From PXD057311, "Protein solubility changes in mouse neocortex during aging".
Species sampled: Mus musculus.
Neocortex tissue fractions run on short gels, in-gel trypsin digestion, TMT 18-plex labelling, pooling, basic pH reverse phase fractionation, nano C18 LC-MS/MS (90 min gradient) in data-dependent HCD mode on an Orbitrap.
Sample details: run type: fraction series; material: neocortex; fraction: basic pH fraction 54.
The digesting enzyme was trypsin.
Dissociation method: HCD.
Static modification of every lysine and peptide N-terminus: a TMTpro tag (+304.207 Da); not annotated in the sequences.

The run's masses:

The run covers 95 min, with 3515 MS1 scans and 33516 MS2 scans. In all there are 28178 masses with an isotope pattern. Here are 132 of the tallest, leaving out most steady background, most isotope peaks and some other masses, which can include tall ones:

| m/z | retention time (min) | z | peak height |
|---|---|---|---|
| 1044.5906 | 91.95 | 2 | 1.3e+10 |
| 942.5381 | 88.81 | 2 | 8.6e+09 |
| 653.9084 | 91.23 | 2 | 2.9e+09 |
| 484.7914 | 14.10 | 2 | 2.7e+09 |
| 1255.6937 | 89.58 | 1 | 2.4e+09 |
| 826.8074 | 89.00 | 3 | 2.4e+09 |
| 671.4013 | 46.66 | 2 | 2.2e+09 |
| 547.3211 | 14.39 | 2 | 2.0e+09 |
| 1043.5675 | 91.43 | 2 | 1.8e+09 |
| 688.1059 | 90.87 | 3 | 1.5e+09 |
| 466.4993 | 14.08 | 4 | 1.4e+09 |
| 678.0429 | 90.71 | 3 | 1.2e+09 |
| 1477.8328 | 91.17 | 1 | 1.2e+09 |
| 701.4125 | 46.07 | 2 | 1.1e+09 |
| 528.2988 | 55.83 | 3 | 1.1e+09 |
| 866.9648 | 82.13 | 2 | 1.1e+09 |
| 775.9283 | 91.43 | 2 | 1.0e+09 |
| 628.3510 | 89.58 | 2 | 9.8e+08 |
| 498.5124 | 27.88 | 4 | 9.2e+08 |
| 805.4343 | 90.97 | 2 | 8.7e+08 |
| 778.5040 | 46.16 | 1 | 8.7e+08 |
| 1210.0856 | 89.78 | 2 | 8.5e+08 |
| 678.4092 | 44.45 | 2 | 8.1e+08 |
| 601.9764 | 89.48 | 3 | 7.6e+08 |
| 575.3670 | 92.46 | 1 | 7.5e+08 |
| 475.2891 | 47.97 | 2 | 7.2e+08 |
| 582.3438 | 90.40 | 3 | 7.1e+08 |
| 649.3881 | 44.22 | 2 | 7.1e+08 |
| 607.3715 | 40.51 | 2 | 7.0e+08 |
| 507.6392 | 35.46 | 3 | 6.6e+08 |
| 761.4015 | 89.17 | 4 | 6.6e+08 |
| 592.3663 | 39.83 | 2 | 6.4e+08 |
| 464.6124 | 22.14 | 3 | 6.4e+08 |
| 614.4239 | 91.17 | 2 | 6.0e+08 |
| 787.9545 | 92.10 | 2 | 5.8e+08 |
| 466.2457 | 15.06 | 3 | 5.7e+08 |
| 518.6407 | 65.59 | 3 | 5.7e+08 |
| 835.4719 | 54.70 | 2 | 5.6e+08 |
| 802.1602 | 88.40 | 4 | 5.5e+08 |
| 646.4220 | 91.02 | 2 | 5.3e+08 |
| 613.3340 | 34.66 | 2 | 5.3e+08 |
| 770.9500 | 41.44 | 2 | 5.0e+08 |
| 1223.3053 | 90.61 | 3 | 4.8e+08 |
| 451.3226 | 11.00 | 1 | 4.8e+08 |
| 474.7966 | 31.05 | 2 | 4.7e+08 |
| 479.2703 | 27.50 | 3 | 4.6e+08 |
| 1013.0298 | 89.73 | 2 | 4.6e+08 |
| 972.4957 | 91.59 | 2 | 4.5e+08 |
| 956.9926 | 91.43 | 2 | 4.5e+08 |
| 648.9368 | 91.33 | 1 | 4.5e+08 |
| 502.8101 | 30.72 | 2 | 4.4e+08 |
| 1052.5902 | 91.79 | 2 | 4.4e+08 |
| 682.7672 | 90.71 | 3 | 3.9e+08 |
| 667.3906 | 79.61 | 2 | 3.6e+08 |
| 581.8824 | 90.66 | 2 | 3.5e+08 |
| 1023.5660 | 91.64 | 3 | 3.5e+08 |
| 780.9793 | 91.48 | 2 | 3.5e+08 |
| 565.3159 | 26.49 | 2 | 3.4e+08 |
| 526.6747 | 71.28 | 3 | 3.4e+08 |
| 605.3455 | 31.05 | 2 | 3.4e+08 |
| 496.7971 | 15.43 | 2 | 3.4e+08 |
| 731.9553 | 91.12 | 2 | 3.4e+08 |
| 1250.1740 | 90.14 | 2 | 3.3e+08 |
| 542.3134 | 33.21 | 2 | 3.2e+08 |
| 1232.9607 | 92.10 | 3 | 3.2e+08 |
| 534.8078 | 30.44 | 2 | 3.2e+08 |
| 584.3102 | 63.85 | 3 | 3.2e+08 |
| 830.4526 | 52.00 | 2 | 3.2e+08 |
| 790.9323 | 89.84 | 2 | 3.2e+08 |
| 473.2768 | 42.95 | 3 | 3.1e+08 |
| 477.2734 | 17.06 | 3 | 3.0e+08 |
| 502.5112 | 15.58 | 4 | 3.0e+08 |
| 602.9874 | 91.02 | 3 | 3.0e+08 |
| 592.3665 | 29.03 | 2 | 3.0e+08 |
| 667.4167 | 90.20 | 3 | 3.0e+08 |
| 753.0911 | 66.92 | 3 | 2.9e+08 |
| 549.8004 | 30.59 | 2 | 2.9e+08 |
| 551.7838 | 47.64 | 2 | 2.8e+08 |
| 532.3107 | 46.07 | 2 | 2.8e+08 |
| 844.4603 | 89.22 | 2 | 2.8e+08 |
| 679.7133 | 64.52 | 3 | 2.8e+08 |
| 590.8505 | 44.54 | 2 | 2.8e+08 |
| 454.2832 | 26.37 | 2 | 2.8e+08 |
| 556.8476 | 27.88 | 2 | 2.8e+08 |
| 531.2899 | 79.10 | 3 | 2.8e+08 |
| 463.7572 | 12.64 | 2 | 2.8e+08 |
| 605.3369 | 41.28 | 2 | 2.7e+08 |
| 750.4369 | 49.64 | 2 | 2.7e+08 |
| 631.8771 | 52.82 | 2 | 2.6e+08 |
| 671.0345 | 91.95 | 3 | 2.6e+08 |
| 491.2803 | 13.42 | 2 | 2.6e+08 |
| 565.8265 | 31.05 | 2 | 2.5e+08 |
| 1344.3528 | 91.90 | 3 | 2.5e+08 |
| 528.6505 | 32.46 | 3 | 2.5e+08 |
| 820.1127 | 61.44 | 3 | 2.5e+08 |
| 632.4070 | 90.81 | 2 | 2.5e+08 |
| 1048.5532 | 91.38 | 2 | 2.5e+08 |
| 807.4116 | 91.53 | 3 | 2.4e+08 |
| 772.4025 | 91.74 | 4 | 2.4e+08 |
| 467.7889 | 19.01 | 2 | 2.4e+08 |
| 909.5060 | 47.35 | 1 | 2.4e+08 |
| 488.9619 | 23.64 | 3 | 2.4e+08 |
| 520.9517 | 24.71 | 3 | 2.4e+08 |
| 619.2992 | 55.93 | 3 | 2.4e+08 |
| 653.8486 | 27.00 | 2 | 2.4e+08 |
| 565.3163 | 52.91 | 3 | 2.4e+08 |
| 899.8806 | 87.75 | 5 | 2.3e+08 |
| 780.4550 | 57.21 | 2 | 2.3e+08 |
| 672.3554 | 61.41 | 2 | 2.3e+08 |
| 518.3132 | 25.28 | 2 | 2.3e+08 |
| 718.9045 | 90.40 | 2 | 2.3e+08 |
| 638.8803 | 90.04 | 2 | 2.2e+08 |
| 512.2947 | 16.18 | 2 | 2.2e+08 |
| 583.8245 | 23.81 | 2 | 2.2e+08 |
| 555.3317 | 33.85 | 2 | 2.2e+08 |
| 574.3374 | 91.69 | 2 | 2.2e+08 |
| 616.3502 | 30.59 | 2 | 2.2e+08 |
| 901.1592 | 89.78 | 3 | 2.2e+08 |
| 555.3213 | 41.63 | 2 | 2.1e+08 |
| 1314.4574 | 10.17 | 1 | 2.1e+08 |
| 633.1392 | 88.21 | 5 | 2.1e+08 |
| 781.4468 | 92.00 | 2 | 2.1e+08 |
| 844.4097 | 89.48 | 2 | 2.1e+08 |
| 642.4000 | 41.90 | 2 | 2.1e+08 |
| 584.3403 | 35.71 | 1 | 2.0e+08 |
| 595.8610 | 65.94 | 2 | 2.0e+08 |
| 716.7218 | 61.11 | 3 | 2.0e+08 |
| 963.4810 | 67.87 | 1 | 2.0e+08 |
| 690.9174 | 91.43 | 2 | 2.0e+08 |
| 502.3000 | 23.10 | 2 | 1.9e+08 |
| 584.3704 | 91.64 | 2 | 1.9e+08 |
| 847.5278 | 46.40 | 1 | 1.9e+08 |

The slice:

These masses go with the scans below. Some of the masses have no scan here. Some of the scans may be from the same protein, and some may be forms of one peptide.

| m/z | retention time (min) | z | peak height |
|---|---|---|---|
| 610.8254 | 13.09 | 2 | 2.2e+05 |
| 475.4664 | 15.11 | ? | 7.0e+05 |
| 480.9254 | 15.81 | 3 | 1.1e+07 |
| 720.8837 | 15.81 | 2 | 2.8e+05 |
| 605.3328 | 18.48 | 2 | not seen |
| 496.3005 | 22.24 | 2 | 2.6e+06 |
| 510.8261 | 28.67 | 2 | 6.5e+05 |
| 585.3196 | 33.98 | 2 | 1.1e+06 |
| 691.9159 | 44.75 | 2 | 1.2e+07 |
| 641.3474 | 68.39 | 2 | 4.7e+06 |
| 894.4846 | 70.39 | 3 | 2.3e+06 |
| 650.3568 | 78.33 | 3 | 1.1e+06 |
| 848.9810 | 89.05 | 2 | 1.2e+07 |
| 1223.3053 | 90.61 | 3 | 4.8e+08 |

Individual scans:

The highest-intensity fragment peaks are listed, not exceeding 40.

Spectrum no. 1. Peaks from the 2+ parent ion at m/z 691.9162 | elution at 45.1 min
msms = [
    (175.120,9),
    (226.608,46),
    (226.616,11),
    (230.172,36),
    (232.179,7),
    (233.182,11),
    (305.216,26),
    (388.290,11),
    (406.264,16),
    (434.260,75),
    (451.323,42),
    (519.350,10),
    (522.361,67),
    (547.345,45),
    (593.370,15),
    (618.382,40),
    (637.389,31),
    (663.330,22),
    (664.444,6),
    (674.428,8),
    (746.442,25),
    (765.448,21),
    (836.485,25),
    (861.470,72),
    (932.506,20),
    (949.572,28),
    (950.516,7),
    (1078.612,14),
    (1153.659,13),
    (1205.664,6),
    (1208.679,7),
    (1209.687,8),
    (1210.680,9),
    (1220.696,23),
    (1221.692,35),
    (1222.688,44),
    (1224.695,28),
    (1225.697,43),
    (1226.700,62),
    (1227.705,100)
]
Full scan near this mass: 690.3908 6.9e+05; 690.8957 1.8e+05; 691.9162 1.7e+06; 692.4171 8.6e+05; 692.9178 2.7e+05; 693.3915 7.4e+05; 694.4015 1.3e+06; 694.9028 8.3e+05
Leading candidate: ELAQDAK
Reliability: almost certain, 99%
From: Inositol 1,4,5-trisphosphate-gated calcium channel ITPR1 (Itpr1, P11881)
Peak labels: 434.260: b1+ | 861.470: b5+ | 522.361: y2+ | 547.345: b2+ | 451.323: y1+ | 618.382: b3+ | 637.389: y3+ | 949.572: y6+ | 305.216: intact tag | 746.442: b4+ | 836.485: y5+ | 765.448: y4+ | 932.506: b6+ | 406.264: a1+ | 519.350: a2+

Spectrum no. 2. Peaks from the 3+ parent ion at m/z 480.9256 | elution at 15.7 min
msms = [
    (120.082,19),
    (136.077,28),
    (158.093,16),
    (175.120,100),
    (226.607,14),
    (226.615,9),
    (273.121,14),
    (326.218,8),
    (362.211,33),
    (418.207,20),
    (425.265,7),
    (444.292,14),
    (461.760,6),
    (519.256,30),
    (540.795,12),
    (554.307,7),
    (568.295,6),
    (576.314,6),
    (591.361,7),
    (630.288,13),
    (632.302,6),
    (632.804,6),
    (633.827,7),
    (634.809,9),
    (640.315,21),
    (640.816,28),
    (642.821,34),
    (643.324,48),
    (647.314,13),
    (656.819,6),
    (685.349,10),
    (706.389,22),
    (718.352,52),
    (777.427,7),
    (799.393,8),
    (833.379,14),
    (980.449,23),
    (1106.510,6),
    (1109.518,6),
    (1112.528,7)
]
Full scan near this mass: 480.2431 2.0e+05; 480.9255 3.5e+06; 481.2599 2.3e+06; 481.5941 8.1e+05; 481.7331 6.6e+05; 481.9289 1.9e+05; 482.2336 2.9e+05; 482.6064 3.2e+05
Leading candidate: RFDAQTGADR
Reliability: almost certain, 99%
From: 26S proteasome regulatory subunit 6B (Psmc4, P54775)
Peak labels: 175.120: y1+ | 718.352: y7+ | 362.211: b3++ | 519.256: y5+ | 980.449: y9+ | 706.389: b3-NH3+ | 418.207: y4+ | 120.082: Imm-F | 158.093: y1-NH3+ | 273.121: y2-NH3+ | 833.379: y8+ | 630.288: y6-NH3+ | 647.314: y6+ | 540.795: b7++ | 633.827: b9++ | 777.427: b4-NH3+ | 591.361: b2-NH3+ | 576.314: b8++ | 461.760: b5++

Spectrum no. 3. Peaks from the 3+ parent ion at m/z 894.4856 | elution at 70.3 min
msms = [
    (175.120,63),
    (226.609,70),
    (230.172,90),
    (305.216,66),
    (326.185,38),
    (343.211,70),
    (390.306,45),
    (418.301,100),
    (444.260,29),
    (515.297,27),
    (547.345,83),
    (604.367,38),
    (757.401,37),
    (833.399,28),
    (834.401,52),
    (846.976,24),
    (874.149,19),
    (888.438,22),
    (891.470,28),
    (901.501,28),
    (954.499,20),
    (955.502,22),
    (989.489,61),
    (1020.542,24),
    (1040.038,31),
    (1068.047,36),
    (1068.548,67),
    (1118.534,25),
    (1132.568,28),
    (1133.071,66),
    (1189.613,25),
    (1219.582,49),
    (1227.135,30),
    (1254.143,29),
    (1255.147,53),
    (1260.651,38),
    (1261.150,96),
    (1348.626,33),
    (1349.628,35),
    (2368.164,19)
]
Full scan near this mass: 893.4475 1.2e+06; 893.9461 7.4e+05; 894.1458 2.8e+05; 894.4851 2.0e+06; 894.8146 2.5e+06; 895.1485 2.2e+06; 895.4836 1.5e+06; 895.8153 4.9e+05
Leading candidate: IEGPAEKETETMNQATPAR
Reliability: highly likely, 90%
From: Isoform 2 of Calcium-dependent secretion activator 2 (Cadps2, Q8BYR5-2) (or a close relative)
Peak labels: 418.301: b1+ | 547.345: b2+ | 343.211: y3+ | 1068.548: y17++ isotope | 1133.071: y18++ isotope | 305.216: intact tag | 175.120: y1+ | 989.489: y9+ | 1219.582: y11+ | 390.306: a1+ | 604.367: b3+ | 326.185: y3-NH3+ | 757.401: y7+ | 1068.047: y17++ | 1349.628: y12+ isotope | 1348.626: y12+ | 444.260: y4+ | 901.501: b6+ | 1132.568: y18++ | 515.297: y5+ | 1118.534: y10+ | 846.976: b10++ | 888.438: y8+ | 954.499: b12-NH3++

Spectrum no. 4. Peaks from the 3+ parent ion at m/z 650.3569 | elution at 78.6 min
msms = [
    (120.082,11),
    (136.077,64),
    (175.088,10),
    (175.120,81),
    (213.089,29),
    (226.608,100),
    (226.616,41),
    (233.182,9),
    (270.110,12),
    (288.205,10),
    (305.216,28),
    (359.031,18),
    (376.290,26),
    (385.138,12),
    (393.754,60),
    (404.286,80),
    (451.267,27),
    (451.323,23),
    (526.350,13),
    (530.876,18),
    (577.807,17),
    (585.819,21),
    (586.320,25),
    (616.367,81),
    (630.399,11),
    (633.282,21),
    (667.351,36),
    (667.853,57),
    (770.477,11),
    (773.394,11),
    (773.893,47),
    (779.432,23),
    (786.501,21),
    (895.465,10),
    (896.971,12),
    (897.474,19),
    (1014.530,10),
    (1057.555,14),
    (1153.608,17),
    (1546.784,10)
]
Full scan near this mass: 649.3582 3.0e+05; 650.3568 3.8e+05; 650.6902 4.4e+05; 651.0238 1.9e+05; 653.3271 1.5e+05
Leading candidate: VPDYPGDDGSVLVRR
Reliability: highly likely, 90%
From: Prostaglandin G/H synthase 1 (Ptgs1, P22437)
Peak labels: 616.367: b3+ | 175.120: y1+ | 404.286: b1+ | 136.077: Imm-Y | 393.754: y7++ | 667.853: y12++ isotope | 667.351: y12++ | 213.089: internal-PD | 305.216: intact tag | 451.267: y8++ | 376.290: a1+ | 586.320: y11++ isotope | 779.432: b4+ | 786.501: y7+ | 585.819: y11++ | 1153.608: y11-NH3+ | 526.350: y4-NH3+ | 385.138: internal-PGDD | 270.110: internal-PGD | 773.394: y14++

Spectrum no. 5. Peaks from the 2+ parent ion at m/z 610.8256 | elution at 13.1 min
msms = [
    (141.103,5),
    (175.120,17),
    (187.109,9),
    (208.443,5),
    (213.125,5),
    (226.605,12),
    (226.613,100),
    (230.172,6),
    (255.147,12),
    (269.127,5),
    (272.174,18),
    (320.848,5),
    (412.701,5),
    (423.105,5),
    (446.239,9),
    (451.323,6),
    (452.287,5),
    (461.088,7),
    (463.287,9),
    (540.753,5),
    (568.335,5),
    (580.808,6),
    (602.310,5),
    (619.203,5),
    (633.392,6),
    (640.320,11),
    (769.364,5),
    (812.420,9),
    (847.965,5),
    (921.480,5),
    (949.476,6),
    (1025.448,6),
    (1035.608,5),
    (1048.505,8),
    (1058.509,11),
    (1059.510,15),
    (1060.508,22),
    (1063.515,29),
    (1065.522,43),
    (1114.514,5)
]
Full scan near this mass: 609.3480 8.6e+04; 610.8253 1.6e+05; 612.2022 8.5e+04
Leading candidate: FESGSHPR
Reliability: almost certain, 99%
From: Guanylate cyclase soluble subunit alpha-2 (Gucy1a2, F8VQK3)
Peak labels: 272.174: y2+ | 175.120: y1+ | 255.147: y2-NH3+ | 640.320: y6+ | 812.420: b5+ | 949.476: b6+ | 769.364: y7+ | 602.310: precursor-NH3++ | 452.287: b1+ | 921.480: a6+

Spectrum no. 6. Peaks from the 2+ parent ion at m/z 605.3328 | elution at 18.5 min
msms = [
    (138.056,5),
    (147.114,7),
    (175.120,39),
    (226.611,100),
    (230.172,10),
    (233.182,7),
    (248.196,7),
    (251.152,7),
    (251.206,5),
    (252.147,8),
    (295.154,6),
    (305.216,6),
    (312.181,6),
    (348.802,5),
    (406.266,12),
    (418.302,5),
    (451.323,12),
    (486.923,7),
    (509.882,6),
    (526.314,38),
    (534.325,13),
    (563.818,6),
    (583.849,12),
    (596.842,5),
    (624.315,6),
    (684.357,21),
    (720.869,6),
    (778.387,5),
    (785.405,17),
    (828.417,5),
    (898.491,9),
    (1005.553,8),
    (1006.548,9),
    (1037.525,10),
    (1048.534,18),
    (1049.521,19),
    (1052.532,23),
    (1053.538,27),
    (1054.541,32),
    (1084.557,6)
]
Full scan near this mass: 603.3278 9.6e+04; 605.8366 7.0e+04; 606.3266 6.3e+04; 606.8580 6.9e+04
Leading candidate: TYDTLHR
Reliability: almost certain, 98%
From: Isoform 2 of Calcium-dependent secretion activator 2 (Cadps2, Q8BYR5-2) (or a close relative)
Peak labels: 175.120: y1+ | 526.314: y4+ | 684.357: b3+ | 785.405: b4+ | 406.266: b1+ | 898.491: b5+ | 624.315: y5-NH3+ | 312.181: y2+ | 305.216: intact tag | 295.154: y2-NH3+

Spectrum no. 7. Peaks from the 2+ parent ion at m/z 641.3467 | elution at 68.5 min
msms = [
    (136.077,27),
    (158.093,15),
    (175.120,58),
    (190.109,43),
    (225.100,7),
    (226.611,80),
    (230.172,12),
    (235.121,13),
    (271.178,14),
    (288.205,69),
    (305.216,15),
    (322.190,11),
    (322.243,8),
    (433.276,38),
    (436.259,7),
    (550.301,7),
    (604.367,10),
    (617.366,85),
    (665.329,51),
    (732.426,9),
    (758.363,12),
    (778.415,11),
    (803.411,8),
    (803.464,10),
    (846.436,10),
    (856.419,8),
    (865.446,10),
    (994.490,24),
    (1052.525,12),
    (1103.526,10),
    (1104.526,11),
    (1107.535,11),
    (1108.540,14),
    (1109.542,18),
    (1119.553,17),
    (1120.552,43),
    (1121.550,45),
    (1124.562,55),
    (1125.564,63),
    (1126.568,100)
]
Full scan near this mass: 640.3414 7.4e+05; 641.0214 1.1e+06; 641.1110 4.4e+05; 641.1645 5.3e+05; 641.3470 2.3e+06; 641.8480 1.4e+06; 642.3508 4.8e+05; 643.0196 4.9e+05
Leading candidate: MNDLSEIR
Reliability: almost certain, 99%
From: Phosphatidylinositide phosphatase SAC2 (Inpp5f, Q8CDA1)
Peak labels: 617.366: y5+ | 288.205: y2+ | 175.120: y1+ | 665.329: b3+ | 994.490: b6+ | 158.093: y1-NH3+ | 305.216: intact tag | 271.178: y2-NH3+ | 778.415: b4+ | 865.446: b5+ | 846.436: y7+ | 436.259: b1+ | 550.301: b2+

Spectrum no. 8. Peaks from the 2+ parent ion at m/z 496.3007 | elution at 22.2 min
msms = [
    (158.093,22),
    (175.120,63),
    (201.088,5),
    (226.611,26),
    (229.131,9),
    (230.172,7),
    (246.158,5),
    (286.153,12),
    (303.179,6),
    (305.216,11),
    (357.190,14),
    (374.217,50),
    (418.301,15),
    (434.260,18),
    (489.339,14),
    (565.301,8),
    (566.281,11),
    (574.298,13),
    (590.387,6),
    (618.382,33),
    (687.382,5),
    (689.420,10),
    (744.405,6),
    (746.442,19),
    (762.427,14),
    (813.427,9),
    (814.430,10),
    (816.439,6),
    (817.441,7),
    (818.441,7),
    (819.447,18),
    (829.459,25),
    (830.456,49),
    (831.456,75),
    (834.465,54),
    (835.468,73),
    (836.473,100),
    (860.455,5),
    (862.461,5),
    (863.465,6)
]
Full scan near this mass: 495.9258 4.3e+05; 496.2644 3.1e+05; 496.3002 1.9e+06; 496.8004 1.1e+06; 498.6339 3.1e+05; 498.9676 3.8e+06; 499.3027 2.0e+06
Leading candidate: LAEAGAR
Reliability: almost certain, 99%
From: Multifunctional protein CAD (Cad, B2RQC6)
Peak labels: 175.120: y1+ | 374.217: y4+ | 618.382: b3+ | 158.093: y1-NH3+ | 746.442: b5+ | 418.301: b1+ | 357.190: y4-NH3+ | 489.339: b2+ | 574.298: y6+ | 286.153: y3-NH3+ | 305.216: intact tag | 689.420: b4+ | 229.131: y2-NH3+ | 590.387: a3+ | 303.179: y3+ | 246.158: y2+

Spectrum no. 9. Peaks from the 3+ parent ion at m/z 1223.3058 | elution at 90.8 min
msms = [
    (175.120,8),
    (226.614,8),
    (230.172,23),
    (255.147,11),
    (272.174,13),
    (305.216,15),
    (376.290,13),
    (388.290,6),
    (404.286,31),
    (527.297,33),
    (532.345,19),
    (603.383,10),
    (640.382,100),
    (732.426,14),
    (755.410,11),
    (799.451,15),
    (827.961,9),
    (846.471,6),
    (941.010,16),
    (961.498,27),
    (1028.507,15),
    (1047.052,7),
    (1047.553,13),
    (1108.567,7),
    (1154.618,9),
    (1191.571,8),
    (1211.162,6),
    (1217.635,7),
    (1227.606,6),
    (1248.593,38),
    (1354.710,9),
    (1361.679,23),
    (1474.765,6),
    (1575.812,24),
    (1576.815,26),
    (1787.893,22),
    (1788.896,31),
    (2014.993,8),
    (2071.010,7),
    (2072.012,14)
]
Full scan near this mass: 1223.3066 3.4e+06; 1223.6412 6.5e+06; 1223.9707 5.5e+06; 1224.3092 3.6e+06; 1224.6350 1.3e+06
Leading candidate: VQAENDFGKGPEPDTIIGYSGEDLPSAPR
Reliability: almost certain, 99%
From: Neurofascin (Nfasc, Q810U3)
Peak labels: 640.382: y6+ | 1248.593: y12+ | 527.297: y5+ | 1788.896: y17+ isotope | 404.286: b1+ | 961.498: b6+ | 1576.815: y15+ isotope | 1575.812: y15+ | 1361.679: y13+ | 1787.893: y17+ | 532.345: b2+ | 941.010: b12++ | 1028.507: y10+ | 305.216: intact tag | 799.451: b9++ | 2072.012: y20+ isotope | 732.426: b4+ | 1047.553: b14++ isotope | 272.174: y2+ | 376.290: a1+ | 255.147: y2-NH3+ | 755.410: y7+ | 603.383: b3+ | 827.961: b10++ | 175.120: y1+ | 1191.571: y11+ | 1108.567: b7+ | 1047.052: b14++ | 2071.010: y20+ | 1217.635: precursor-NH3+++ | 1474.765: y14+ | 846.471: b5+

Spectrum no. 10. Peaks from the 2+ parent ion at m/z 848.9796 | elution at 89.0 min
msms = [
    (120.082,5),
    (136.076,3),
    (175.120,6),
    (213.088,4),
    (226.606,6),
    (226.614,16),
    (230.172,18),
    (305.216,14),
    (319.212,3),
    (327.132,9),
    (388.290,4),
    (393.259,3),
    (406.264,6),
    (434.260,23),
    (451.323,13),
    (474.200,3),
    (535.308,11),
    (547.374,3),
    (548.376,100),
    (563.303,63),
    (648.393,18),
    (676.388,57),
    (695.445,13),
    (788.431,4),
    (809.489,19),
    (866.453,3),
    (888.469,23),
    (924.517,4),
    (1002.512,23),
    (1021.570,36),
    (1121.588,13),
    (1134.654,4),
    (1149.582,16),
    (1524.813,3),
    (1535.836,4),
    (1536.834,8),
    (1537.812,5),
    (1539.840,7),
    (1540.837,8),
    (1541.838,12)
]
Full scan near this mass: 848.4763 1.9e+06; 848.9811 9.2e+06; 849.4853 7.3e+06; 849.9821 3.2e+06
Leading candidate: EELPDNFPK
Reliability: almost certain, 99%
From: Guanylate cyclase soluble subunit alpha-2 (Gucy1a2, F8VQK3)
Peak labels: 548.376: y2+ | 563.303: b2+ | 676.388: b3+ | 1021.570: y6+ | 888.469: b5+ | 1002.512: b6+ | 434.260: b1+ | 809.489: y4+ | 648.393: a3+ | 1149.582: b7+ | 305.216: intact tag | 695.445: y3+ | 451.323: y1+ | 1121.588: a7+ | 535.308: a2+ | 327.132: internal-PDN | 406.264: a1+ | 120.082: Imm-F | 924.517: y5+ | 1134.654: y7+ | 213.088: internal-PD | 474.200: internal-PDNF

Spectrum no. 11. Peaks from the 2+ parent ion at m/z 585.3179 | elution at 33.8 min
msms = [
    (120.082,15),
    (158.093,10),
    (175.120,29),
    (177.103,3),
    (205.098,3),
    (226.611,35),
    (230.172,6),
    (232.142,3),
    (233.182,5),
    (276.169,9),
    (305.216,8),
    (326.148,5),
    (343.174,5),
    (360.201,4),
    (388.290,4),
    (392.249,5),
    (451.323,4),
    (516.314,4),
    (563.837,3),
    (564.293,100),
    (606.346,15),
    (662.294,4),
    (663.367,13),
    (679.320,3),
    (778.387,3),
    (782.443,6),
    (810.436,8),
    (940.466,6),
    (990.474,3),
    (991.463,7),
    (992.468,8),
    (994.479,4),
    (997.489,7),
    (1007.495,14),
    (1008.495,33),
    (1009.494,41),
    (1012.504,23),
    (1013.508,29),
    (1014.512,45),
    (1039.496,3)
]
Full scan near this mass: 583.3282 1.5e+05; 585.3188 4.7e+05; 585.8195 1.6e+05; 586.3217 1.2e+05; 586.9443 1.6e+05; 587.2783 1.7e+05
Leading candidate: SVDGFQGR
Reliability: almost certain, 99%
From: DNA-binding protein SMUBP-2 (Ighmbp2, P40694)
Peak labels: 564.293: y5+ | 175.120: y1+ | 120.082: Imm-F | 606.346: b3+ | 663.367: b4+ | 158.093: y1-NH3+ | 305.216: intact tag | 810.436: b5+ | 782.443: a5+ | 343.174: y3-NH3+ | 392.249: b1+ | 360.201: y3+ | 662.294: y6-NH3+ | 679.320: y6+ | 778.387: y7+ | 232.142: y2+ | 205.098: internal-GF | 177.103: internal-GF-CO

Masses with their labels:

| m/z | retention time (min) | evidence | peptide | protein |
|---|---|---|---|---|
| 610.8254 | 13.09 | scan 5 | FESGSHPR | Gucy1a2 |
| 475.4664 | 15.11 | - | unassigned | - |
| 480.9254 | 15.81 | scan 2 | RFDAQTGADR | Psmc4 |
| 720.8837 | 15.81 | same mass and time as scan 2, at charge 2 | RFDAQTGADR | Psmc4 |
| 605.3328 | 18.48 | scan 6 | TYDTLHR | Cadps2 (or a close relative) |
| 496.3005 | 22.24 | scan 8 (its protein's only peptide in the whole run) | LAEAGAR | Cad (rests on one peptide) |
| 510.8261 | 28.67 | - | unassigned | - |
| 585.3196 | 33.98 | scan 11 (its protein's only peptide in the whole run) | SVDGFQGR | Ighmbp2 (rests on one peptide) |
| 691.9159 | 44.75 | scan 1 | ELAQDAK | Itpr1 |
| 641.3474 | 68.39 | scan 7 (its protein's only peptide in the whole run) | MNDLSEIR | Inpp5f (rests on one peptide) |
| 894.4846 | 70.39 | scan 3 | IEGPAEKETETMNQATPAR | Cadps2 (or a close relative) |
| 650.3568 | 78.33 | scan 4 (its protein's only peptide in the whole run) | VPDYPGDDGSVLVRR | Ptgs1 (rests on one peptide) |
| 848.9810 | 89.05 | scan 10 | EELPDNFPK | Gucy1a2 |
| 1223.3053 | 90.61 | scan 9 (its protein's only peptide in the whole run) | VQAENDFGKGPEPDTIIGYSGEDLPSAPR | Nfasc (rests on one peptide) |

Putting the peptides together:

- Scans 3 and 6: 2 peptides of Isoform 2 of Calcium-dependent secretion activator 2 (Cadps2, Q8BYR5-2). These scans cover residues 825-843 and 1267-1273 of its 1304 residues. Each could also come from a close relative.
- Scans 5 and 10: 2 peptides of Guanylate cyclase soluble subunit alpha-2 (Gucy1a2, F8VQK3). These scans cover residues 645-652 and 678-686 of its 730 residues.